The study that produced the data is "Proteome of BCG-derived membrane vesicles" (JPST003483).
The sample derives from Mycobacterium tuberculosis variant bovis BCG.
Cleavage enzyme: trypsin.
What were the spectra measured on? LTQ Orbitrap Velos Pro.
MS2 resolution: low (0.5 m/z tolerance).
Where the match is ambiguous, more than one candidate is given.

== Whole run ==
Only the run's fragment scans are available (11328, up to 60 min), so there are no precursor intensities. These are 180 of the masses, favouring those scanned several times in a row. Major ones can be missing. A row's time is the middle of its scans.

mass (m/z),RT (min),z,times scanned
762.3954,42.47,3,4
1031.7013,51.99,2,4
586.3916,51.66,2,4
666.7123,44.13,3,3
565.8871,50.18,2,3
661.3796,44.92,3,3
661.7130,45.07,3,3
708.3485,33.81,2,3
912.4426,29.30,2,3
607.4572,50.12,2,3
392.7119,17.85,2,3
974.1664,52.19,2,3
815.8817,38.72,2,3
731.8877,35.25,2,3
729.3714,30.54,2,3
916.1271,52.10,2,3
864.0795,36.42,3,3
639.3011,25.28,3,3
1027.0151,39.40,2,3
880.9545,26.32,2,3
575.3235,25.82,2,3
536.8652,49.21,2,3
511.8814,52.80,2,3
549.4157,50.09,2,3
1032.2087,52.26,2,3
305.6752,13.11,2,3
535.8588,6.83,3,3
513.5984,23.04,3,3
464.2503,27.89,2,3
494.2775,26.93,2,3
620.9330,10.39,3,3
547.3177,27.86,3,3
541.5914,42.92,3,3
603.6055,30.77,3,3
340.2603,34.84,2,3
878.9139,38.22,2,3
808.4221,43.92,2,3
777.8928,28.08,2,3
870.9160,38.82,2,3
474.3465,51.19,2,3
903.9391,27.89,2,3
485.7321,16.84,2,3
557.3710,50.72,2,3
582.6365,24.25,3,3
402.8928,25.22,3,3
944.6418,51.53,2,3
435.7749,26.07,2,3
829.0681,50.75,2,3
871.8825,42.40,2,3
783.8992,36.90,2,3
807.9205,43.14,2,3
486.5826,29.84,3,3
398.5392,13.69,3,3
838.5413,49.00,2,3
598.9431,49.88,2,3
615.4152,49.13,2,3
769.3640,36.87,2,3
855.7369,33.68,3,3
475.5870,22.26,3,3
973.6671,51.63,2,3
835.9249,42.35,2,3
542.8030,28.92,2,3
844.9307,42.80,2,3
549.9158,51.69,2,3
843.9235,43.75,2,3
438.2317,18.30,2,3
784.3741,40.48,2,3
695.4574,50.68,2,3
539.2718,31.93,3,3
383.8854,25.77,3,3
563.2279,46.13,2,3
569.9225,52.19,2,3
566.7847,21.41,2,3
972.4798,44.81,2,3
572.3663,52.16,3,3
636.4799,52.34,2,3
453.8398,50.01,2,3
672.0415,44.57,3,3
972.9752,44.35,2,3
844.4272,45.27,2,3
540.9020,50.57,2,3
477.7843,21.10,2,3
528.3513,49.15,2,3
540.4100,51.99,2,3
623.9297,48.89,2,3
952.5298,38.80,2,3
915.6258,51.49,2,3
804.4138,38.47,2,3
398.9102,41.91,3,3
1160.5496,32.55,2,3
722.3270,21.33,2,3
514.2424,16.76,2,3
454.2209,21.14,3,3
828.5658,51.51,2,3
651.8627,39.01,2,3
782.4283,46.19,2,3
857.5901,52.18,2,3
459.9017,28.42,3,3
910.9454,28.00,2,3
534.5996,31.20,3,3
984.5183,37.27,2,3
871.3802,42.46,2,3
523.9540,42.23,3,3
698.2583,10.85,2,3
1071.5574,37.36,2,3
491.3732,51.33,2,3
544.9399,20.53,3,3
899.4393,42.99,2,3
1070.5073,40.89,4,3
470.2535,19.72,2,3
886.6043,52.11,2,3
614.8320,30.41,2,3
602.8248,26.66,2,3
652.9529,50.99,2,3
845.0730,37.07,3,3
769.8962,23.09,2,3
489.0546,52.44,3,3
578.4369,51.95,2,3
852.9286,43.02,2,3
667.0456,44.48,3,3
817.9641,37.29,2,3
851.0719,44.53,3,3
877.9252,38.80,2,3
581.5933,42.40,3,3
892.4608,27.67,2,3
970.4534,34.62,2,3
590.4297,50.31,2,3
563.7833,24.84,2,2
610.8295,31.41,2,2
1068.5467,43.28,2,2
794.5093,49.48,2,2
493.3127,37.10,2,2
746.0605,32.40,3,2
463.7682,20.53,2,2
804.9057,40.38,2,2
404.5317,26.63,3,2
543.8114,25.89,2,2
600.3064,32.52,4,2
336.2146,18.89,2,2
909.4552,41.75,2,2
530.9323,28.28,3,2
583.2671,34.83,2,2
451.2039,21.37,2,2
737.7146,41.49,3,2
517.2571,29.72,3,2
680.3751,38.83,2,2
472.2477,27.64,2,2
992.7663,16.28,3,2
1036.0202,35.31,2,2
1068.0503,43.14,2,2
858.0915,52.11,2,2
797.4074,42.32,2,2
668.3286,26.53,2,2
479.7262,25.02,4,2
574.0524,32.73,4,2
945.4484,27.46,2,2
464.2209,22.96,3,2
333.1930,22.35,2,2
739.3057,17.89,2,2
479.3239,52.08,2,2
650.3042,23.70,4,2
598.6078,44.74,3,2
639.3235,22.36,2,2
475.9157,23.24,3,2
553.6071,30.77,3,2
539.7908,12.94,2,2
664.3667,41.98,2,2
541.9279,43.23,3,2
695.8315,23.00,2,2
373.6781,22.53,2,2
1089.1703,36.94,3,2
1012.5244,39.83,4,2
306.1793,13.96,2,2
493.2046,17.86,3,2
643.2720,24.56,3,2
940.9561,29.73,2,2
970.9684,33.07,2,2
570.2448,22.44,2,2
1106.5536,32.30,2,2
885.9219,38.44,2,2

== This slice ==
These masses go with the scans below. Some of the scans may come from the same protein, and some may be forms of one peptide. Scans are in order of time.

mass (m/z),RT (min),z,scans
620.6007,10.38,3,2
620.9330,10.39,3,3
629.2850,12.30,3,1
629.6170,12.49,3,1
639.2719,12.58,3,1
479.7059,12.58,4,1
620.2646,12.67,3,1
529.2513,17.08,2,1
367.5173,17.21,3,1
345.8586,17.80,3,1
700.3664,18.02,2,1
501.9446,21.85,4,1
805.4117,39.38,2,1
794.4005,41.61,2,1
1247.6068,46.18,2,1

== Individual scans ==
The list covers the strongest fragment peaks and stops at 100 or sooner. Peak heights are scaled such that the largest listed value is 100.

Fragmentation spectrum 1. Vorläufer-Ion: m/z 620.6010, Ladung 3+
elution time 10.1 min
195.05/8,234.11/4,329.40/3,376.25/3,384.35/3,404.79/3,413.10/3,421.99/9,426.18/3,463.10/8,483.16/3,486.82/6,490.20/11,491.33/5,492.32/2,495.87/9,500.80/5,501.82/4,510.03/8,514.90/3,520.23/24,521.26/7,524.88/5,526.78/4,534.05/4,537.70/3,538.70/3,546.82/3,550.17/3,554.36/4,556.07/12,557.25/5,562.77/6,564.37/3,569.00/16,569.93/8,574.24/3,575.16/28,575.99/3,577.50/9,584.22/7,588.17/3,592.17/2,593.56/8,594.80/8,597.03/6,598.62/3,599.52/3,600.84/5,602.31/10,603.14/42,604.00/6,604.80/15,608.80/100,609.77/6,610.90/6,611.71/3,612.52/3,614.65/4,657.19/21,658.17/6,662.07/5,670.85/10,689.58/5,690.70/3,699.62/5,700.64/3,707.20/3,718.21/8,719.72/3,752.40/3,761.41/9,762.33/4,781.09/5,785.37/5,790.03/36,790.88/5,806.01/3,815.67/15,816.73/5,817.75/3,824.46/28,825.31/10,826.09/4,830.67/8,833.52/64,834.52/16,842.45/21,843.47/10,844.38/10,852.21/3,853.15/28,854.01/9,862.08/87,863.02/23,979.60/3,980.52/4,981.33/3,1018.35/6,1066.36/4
Match: HGSGSGHSSSHGQHGSGSGR
How sure: confident, 99%
Identified fragments:
m/z 862.08: y19^2
m/z 833.52: y18^2
m/z 790.03: y17^2
m/z 824.46: y9-18 or y18-18^2
m/z 575.16: y19^3
m/z 520.23: y6
m/z 657.19: y7
m/z 842.45: y9
m/z 556.07: y18^3
m/z 490.20: y10^2
m/z 602.31: b13^2 or b7-18
m/z 670.85: b14^2
m/z 761.41: y16^2
m/z 421.99: y9^2
m/z 577.50: y12^2
m/z 495.87: b16^3
m/z 463.10: y5
m/z 195.05: b2
m/z 521.26: y6 M+1
m/z 658.17: y7 M+1
m/z 1018.35: b11
m/z 785.37: y8
m/z 426.18: b5
m/z 483.16: b6
m/z 707.20: b8
m/z 376.25: y4

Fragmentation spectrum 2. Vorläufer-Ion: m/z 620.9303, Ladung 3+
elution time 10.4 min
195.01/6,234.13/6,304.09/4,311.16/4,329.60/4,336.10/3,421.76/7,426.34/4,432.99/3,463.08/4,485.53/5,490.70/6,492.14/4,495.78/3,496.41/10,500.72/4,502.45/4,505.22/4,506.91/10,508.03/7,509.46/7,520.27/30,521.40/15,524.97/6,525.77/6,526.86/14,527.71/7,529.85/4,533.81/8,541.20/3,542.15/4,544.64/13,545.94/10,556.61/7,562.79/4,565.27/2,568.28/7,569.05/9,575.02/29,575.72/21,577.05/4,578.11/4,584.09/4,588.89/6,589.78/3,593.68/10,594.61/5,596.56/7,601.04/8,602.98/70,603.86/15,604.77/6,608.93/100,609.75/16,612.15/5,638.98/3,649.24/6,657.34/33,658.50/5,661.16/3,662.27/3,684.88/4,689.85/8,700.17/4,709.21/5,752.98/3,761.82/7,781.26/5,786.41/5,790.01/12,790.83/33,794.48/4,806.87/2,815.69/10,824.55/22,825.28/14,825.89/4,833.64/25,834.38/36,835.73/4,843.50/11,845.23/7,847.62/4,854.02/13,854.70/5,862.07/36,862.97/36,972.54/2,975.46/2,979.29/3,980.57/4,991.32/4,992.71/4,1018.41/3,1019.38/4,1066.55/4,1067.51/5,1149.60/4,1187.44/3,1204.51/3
Against scan 1, the neutral mass is about 0.99 Da heavier. The peaks in common include scan 1's b2, b5, b11, y6, y7, y18^2 and y19^2.
Match: HGSGSGHSSSHGQ[+0.9840]HGSGSGR
How sure: confident, 98%
Identified fragments:
m/z 602.98: b13^2
m/z 862.07: y19^2
m/z 657.34: y7
m/z 520.27: y6
m/z 833.64: y18^2
m/z 575.72: y19^3
m/z 843.50: y9
m/z 815.69: b18^2
m/z 593.68: b13-18^2
m/z 569.05: y12-18^2
m/z 689.85: y14^2
m/z 195.01: b2
m/z 786.41: y8
m/z 1067.51: y11
m/z 658.50: y7 M+1
m/z 426.34: b5
m/z 980.57: y10
m/z 794.48: b9
m/z 1018.41: b11
m/z 1204.51: b13

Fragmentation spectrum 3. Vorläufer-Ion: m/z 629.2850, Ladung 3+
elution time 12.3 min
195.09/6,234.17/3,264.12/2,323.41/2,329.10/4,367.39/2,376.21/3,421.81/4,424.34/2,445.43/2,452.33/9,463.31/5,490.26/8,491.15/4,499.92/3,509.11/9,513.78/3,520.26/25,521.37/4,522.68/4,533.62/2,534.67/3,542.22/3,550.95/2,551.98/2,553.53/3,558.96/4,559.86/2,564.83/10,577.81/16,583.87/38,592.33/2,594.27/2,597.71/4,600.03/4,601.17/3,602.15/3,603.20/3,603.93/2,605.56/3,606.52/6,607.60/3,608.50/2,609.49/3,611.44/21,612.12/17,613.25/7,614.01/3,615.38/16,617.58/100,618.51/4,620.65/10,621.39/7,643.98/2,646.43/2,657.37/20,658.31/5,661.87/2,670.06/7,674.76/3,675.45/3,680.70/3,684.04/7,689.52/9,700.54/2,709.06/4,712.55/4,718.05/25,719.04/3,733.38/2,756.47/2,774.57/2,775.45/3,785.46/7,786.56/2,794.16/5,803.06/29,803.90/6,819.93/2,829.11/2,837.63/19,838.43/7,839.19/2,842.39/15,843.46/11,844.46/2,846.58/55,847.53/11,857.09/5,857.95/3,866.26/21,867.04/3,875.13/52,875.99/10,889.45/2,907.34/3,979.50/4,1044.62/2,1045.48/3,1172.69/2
Match: HGSGLGHSSSHGQHGSGSGR
How sure: confident, 99%
Identified fragments:
m/z 846.58: y18^2
m/z 875.13: y19^2
m/z 583.87: y19^3
m/z 803.06: y17^2
m/z 718.05: y15^2
m/z 520.26: y6
m/z 657.37: y7
m/z 837.63: y18-18^2
m/z 615.38: b13^2
m/z 842.39: y9
m/z 564.83: y18^3
m/z 620.65: y13^2
m/z 452.33: b5
m/z 689.52: y14^2
m/z 490.26: y10^2
m/z 785.46: y8
m/z 195.09: b2
m/z 463.31: y5
m/z 658.31: y7 M+1
m/z 979.50: y10
m/z 521.37: y6 M+1
m/z 907.34: b10
m/z 376.21: y4
m/z 1044.62: b11
m/z 733.38: b8
m/z 889.45: b10-18
m/z 646.43: b7
m/z 786.56: y8 M+1

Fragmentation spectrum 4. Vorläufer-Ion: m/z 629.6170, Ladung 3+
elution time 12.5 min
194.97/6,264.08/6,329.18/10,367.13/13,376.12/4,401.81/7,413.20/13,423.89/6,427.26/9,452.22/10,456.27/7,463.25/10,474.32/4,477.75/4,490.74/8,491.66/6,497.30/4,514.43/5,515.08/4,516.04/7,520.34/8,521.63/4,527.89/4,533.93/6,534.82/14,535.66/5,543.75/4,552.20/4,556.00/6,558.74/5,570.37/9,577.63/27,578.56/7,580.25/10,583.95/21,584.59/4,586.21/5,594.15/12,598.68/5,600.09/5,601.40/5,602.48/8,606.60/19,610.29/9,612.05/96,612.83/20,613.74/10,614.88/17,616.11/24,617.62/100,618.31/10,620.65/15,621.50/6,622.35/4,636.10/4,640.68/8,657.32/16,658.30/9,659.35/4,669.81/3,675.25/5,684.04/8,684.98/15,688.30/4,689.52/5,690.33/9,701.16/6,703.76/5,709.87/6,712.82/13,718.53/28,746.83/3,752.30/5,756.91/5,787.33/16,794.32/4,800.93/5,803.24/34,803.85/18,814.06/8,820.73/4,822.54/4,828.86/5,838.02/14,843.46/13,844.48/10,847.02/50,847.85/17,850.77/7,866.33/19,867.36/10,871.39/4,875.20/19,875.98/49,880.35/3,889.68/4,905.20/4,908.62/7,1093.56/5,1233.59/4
Relative to scan 3, the neutral mass is about 1.00 Da heavier. Shared peaks include that scan's y5, y6, y7, y10^2, y15^2, y17^2, y18^2 and y19^2.
Match: HGSGLGHSSSHGQ[+0.9840]HGSGSGR
How sure: probable, 95%
Identified fragments:
m/z 847.02: y18^2
m/z 803.24: y17^2
m/z 718.53: y15^2
m/z 577.63: y12^2
m/z 616.11: b13^2
m/z 875.20: y19^2
m/z 657.32: y7
m/z 838.02: y18-18^2
m/z 367.13: b8^2
m/z 712.82: b15^2
m/z 843.46: y9
m/z 329.18: y7^2
m/z 618.31: a7
m/z 452.22: b5
m/z 463.25: y5
m/z 658.30: y7 M+1
m/z 520.34: y6
m/z 490.74: y10^2
m/z 194.97: b2
m/z 264.08: b3-18
m/z 376.12: y4

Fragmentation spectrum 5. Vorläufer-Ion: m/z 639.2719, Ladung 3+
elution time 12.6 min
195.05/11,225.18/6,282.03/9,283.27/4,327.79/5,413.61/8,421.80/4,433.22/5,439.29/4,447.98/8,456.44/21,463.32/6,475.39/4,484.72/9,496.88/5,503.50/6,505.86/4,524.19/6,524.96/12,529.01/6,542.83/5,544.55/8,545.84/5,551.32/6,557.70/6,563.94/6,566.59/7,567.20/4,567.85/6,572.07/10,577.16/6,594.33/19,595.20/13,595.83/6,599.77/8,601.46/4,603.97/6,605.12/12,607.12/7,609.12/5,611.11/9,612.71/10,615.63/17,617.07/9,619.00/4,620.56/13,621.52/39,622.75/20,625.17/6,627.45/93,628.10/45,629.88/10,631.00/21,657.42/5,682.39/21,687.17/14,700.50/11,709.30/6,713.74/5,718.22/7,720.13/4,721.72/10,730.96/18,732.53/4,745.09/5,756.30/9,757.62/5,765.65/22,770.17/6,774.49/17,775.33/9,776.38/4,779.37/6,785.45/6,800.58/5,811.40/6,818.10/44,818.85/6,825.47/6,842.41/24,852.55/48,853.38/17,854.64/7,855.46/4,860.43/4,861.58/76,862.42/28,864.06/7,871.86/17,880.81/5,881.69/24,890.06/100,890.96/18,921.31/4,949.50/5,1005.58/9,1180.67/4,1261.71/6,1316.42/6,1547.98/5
Match: HGSSSGSSSHYGQH[+57.0215]GSGSR
How sure: likely, 65%
Identified fragments:
m/z 890.06: y18^2
m/z 861.58: y17^2
m/z 852.55: y17-18^2
m/z 818.10: y16^2
m/z 621.52: b13-18^2
m/z 842.41: y8
m/z 765.65: y15-18^2
m/z 456.44: b10^2 or b5
m/z 730.96: y14^2
m/z 615.63: y11^2
m/z 774.49: y15^2 or b9
m/z 687.17: b8
m/z 195.05: b2
m/z 572.07: y10^2
m/z 282.03: b3
m/z 756.30: b15^2 or b9-18
m/z 1005.58: y9
m/z 566.59: b12^2
m/z 785.45: y7
m/z 825.47: y8-17
m/z 503.50: y9^2
m/z 463.32: y5
m/z 657.42: y6
m/z 421.80: y8^2

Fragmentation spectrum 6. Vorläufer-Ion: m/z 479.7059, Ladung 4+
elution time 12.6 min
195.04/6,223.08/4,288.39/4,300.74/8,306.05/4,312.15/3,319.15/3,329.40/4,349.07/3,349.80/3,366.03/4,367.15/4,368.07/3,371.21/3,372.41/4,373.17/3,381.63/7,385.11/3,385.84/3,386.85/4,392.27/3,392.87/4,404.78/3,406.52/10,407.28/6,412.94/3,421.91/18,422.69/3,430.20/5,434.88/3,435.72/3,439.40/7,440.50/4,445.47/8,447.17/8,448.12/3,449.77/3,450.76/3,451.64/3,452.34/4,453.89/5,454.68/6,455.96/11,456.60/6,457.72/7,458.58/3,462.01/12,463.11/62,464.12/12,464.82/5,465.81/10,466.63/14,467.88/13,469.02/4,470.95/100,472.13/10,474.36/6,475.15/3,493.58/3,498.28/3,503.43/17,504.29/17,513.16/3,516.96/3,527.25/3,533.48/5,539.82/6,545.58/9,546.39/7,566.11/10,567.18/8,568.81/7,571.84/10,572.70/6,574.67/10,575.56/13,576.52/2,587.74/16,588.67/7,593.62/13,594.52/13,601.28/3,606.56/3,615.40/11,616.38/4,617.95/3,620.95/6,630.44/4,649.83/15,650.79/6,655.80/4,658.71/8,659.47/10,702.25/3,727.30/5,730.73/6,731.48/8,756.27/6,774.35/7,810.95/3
Match: HGSSSGSSSHYGQH[+57.0215]GSGSR
How sure: likely, 65%
Could also be: HGSSSGSSSH[+57.0215]YGQHGSGSR, unlikely, 20%
Identified fragments (best match):
m/z 463.11: y5
m/z 503.43: y9^2
m/z 649.83: y12-18^2
m/z 593.62: y18^3
m/z 464.12: y5 M+1
m/z 455.96: b5 or b10^2
m/z 615.40: y11^2
m/z 566.11: b12^2
m/z 571.84: y10^2
m/z 574.67: y17^3
m/z 545.58: y16^3
m/z 447.17: b10-18^2
m/z 195.04: b2
m/z 319.15: y3
m/z 513.16: b6

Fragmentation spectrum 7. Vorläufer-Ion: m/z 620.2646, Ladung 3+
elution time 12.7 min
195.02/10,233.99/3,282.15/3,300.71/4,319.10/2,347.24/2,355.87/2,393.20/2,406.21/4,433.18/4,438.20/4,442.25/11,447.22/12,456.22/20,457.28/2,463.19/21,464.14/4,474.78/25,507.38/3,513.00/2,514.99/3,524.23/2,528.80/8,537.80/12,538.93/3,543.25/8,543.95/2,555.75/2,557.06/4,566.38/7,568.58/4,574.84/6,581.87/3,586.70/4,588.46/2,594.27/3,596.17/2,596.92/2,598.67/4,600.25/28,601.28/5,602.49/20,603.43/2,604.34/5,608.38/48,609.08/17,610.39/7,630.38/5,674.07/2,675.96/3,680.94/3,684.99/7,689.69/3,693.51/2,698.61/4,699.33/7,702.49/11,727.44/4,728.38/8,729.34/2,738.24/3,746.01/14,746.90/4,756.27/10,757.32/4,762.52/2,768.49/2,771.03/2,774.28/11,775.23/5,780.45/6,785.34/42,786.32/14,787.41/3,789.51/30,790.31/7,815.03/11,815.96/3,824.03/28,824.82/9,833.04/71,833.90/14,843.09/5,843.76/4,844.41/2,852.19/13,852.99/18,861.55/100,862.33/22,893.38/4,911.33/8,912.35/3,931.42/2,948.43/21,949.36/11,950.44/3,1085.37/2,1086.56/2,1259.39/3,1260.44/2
Match: HGSSSGSSSHYGQHGSGSR
How sure: confident, 99%
Identified fragments:
m/z 861.55: y18^2
m/z 833.04: y17^2
m/z 785.34: y8
m/z 789.51: y16^2
m/z 824.03: y17-18^2
m/z 600.25: y6 or b7
m/z 474.78: y9^2
m/z 948.43: y9
m/z 463.19: y5
m/z 456.22: b5 or b10^2
m/z 746.01: y15^2
m/z 786.32: y8 M+1
m/z 447.22: b10-18^2
m/z 537.80: b11^2
m/z 949.36: y9 M+1
m/z 702.49: y14^2
m/z 774.28: b9
m/z 195.02: b2
m/z 756.27: b9-18
m/z 543.25: y10^2
m/z 911.33: b10
m/z 728.38: y7
m/z 566.38: b12^2
m/z 775.23: b9 M+1
m/z 438.20: b5-18
m/z 727.44: b15^2
m/z 464.14: y5 M+1
m/z 757.32: b9-18 M+1
m/z 893.38: b10-18
m/z 406.21: y4
m/z 912.35: b10 M+1
m/z 282.15: b3
m/z 729.34: y7 M+1
m/z 319.10: y3

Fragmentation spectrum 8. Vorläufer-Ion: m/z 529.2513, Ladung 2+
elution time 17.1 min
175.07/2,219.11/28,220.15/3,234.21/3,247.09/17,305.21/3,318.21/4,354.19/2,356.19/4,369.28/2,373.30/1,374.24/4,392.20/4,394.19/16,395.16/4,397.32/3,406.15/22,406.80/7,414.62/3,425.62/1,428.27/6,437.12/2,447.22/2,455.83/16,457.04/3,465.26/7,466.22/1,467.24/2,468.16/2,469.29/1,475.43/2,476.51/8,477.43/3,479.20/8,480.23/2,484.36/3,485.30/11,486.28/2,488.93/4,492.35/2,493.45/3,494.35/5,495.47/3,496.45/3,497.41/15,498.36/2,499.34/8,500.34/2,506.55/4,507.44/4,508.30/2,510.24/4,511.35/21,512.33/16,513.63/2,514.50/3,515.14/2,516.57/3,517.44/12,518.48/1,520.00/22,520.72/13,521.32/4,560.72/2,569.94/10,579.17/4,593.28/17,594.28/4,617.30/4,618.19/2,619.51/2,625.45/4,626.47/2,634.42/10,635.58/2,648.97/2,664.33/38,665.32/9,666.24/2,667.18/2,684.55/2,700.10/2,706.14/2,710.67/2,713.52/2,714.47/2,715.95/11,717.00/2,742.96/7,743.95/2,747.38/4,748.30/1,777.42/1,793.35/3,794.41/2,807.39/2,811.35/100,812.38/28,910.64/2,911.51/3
Match: FVM[+15.9949]ANSSASK
How sure: confident, 99%
Identified fragments:
m/z 811.35: y8
m/z 664.33: y7
m/z 812.38: y8 M+1
m/z 219.11: a2
m/z 406.15: y8^2
m/z 247.09: b2
m/z 593.28: y6
m/z 394.19: b3
m/z 455.83: y9^2
m/z 665.32: y7 M+1
m/z 479.20: y5
m/z 465.26: b4
m/z 374.24: y4-18
m/z 594.28: y6 M+1
m/z 395.16: b3 M+1
m/z 579.17: b5
m/z 392.20: y4
m/z 305.21: y3
m/z 234.21: y2
m/z 793.35: y8-18
m/z 911.51: b9
m/z 437.12: a4
m/z 447.22: b4-18
m/z 480.23: y5 M+1
m/z 466.22: b4 M+1

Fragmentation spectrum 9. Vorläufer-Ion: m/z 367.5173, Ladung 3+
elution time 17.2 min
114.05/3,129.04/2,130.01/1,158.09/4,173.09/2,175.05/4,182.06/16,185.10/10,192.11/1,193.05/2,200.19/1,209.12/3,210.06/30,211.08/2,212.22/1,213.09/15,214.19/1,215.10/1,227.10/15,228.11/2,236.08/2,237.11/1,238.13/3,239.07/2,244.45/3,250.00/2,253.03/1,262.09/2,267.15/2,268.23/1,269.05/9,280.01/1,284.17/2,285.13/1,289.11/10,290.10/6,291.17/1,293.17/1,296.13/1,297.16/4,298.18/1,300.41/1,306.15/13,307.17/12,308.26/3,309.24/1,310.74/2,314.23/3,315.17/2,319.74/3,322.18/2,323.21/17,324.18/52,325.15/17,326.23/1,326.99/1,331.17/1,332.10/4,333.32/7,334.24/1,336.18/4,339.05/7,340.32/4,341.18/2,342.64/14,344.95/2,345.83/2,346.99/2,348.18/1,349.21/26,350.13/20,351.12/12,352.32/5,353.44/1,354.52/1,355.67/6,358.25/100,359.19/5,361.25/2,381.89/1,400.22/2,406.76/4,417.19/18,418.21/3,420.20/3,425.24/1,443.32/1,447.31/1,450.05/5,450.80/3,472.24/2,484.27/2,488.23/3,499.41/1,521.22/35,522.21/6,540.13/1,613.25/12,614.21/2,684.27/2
Match: no confident match

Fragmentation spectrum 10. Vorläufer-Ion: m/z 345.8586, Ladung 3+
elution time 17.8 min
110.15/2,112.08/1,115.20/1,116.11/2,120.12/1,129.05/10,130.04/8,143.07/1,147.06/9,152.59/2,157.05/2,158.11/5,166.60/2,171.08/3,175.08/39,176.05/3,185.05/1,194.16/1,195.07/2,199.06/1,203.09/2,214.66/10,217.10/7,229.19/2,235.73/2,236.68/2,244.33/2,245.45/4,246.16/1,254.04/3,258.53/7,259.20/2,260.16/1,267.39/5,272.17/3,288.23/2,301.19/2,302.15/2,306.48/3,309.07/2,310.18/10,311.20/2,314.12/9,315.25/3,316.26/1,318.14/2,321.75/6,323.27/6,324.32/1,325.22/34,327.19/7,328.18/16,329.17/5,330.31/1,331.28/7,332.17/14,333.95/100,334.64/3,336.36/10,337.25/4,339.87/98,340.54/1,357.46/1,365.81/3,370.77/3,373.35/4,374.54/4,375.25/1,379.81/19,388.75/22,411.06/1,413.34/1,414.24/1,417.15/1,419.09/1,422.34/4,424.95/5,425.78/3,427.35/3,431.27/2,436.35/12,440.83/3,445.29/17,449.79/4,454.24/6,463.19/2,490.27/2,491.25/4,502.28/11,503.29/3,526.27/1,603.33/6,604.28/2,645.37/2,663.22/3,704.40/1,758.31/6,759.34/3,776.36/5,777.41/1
Match: HGHTTELLK
How sure: confident, 99%
Identified fragments:
m/z 339.87: precursor-18^3
m/z 388.75: b7^2
m/z 379.81: b7-18^2
m/z 445.29: b8^2
m/z 332.17: b3 or b6^2
m/z 436.35: b8-18^2
m/z 502.28: y4
m/z 129.05: y1-18
m/z 314.12: b3-18
m/z 147.06: y1
m/z 217.10: b4^2
m/z 603.33: y5
m/z 776.36: b7
m/z 373.35: y3
m/z 449.79: y8^2
m/z 503.29: y4 M+1
m/z 663.22: b6
m/z 195.07: b2
m/z 604.28: y5 M+1
m/z 777.41: b7 M+1

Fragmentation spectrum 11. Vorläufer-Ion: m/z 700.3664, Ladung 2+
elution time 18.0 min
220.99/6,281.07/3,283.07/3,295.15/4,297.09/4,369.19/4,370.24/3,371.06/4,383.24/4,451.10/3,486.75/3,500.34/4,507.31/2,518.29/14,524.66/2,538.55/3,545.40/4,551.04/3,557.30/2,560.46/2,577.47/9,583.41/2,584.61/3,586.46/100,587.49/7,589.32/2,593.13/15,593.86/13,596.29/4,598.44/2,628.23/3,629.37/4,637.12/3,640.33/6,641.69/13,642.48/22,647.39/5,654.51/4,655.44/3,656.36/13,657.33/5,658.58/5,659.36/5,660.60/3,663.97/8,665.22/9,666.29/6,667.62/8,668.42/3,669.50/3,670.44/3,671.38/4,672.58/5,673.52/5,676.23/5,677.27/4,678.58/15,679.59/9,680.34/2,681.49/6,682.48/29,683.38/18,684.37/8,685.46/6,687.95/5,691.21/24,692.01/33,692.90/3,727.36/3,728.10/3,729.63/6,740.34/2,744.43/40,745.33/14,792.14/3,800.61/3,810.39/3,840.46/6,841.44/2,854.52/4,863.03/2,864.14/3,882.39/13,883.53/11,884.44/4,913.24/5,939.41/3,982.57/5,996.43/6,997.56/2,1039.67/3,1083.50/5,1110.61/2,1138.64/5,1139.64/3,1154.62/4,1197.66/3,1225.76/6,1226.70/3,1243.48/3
Match: VEATVRPENAASR
How sure: confident, 99%
Identified fragments:
m/z 586.46: y11^2
m/z 744.43: y7
m/z 691.21: precursor-18^2
m/z 745.33: y7 M+1
m/z 518.29: y5
m/z 882.39: b8
m/z 656.36: b6
m/z 577.47: y11-18^2
m/z 1225.76: b12
m/z 996.43: b9
m/z 657.33: b6 M+1
m/z 1138.64: b11
m/z 647.39: y6
m/z 383.24: b4-18
m/z 1154.62: y11-17
m/z 629.37: y6-18
m/z 1226.70: b12 M+1
m/z 1139.64: b11 M+1
m/z 727.36: y7-17
m/z 997.56: b9 M+1

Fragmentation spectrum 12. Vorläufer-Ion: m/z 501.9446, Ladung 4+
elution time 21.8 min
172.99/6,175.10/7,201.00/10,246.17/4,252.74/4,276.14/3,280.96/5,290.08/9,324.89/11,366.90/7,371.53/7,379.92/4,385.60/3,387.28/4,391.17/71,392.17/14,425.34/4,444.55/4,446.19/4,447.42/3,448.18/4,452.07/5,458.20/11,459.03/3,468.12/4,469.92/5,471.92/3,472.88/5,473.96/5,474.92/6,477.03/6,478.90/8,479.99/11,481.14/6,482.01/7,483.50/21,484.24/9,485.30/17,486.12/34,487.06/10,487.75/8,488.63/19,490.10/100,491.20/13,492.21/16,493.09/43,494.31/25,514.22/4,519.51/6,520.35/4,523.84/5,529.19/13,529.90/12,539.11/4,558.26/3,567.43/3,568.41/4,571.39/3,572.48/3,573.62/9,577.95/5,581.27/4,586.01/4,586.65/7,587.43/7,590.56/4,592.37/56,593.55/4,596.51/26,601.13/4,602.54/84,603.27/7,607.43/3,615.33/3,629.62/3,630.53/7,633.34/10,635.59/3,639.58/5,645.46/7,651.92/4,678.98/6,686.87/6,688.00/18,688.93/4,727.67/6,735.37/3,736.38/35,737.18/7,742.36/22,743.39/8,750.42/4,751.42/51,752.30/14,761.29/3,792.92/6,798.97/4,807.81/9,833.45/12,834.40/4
Match: no reliable match

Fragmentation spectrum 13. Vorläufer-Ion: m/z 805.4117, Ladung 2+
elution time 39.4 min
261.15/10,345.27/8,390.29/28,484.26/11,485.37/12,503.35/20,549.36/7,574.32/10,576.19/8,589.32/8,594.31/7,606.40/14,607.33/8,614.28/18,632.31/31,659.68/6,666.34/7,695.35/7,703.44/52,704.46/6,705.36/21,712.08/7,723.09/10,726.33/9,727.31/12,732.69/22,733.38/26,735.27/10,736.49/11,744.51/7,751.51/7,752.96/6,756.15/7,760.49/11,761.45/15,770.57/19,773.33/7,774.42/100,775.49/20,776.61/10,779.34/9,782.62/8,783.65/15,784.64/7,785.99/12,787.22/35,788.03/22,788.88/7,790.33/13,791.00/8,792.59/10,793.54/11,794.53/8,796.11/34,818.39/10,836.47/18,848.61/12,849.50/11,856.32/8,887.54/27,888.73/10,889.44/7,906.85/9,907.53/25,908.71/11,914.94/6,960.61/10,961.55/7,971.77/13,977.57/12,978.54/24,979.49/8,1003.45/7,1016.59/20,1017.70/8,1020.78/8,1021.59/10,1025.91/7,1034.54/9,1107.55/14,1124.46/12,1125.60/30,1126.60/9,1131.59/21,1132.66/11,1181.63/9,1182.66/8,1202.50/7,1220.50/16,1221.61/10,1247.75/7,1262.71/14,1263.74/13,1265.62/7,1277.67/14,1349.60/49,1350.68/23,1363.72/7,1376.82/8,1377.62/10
Match: FLSMDEIAAEIGVSK
How sure: confident, 99%
Identified fragments:
m/z 774.42: y8
m/z 703.44: y7
m/z 1349.60: y13
m/z 796.11: precursor-18^2
m/z 632.31: y6
m/z 390.29: y4
m/z 887.54: y9
m/z 907.53: b8
m/z 978.54: b9
m/z 1350.68: y13 M+1
m/z 705.36: b6-18
m/z 1131.59: y11
m/z 775.49: y8 M+1
m/z 1016.59: y10
m/z 503.35: y5
m/z 836.47: b7
m/z 1220.50: b11
m/z 1107.55: b10
m/z 1262.71: y12
m/z 1277.67: b12
m/z 1263.74: y12 M+1
m/z 485.37: y5-18
m/z 1132.66: y11 M+1
m/z 908.71: b8 M+1
m/z 888.73: y9 M+1
m/z 818.39: b7-18
m/z 1221.61: b11 M+1
m/z 261.15: b2
m/z 576.19: b5-18
m/z 979.49: b9 M+1
m/z 1376.82: b13
m/z 1017.70: y10 M+1
m/z 594.31: b5
m/z 889.44: b8-18
m/z 695.35: a6
m/z 666.34: y13-18^2
m/z 704.46: y7 M+1

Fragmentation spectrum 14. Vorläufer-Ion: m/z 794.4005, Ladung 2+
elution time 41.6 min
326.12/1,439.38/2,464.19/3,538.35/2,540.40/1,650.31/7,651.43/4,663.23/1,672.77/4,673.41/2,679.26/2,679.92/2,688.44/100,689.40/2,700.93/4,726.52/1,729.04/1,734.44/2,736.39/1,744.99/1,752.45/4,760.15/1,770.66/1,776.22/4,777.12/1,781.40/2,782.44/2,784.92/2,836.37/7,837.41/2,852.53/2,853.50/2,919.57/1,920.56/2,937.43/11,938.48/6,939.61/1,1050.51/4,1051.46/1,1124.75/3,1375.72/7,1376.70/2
Match: VIPDLITWWC[+57.0215]ER
How sure: confident, 99%
Identified fragments:
m/z 688.44: y10^2
m/z 937.43: y6
m/z 1375.72: y10
m/z 650.31: y4
m/z 836.37: y5
m/z 752.45: b7
m/z 651.43: b6
m/z 1050.51: y7
m/z 464.19: y3
m/z 1124.75: b9
m/z 679.26: y10-18^2
m/z 1376.70: y10 M+1
m/z 538.35: b5
m/z 920.56: b8-18
m/z 734.44: b7-18
m/z 837.41: y5 M+1
m/z 1051.46: y7 M+1

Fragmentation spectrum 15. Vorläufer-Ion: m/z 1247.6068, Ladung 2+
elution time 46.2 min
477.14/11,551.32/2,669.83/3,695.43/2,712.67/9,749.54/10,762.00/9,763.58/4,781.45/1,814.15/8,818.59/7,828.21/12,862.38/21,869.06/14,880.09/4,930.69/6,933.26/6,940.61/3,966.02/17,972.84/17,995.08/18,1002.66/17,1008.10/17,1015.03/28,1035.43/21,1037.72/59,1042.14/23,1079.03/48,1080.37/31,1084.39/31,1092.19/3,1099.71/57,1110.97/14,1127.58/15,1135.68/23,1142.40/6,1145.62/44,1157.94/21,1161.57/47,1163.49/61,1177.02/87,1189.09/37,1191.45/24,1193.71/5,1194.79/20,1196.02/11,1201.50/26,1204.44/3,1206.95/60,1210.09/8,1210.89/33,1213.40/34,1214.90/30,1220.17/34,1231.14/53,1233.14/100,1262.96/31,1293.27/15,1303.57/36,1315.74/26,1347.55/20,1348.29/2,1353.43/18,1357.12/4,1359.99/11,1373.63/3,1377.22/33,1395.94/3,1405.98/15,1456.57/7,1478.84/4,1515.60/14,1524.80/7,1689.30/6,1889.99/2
Match: none found

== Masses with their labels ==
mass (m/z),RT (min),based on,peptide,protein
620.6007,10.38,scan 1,HGSGSGHSSSHGQHGSGSGR,"HRNR of Homo sapiens, a contaminant"
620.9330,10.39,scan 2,HGSGSGHSSSHGQ[+0.9840]HGSGSGR,"HRNR of Homo sapiens, a contaminant"
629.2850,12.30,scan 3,HGSGLGHSSSHGQHGSGSGR,"HRNR of Homo sapiens, a contaminant"
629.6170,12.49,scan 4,HGSGLGHSSSHGQ[+0.9840]HGSGSGR,"HRNR of Homo sapiens, a contaminant"
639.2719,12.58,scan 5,HGSSSGSSSHYGQH[+57.0215]GSGSR (uncertain),"HRNR of Homo sapiens, a contaminant, if the peptide is right"
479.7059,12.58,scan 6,HGSSSGSSSHYGQH[+57.0215]GSGSR (site uncertain),"HRNR of Homo sapiens, a contaminant"
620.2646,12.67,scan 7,HGSSSGSSSHYGQHGSGSR,"HRNR of Homo sapiens, a contaminant"
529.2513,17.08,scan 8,FVM[+15.9949]ANSSASK,Rv0472c
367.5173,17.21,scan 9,no label,-
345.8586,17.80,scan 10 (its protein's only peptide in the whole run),HGHTTELLK,atpB (rests on one peptide)
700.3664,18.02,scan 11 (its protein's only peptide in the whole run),VEATVRPENAASR,GNAT family N-acetyltransferase (A0ABD4Q5I5) (rests on one peptide)
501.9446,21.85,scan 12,no label,-
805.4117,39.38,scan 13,FLSMDEIAAEIGVSK,Rv0472c
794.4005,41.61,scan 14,VIPDLITWWC[+57.0215]ER,mutT1
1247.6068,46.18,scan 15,no label,-

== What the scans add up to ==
- Scans 1, 2, 3, 4, 6 and 7: 3 peptides of Hornerin (HRNR, Q86YZ3, Homo sapiens), a common contaminant. These scans cover residues 1209-1227, 1248-1267 and 2188-2207 of its 2850 residues. Scan 5 may belong here too.
- Scans 8 and 13: 2 peptides of Uncharacterized HTH-type transcriptional regulator Rv0472c (Rv0472c, P9WMD9). These scans cover residues 44-58 and 122-131 of its 234 residues.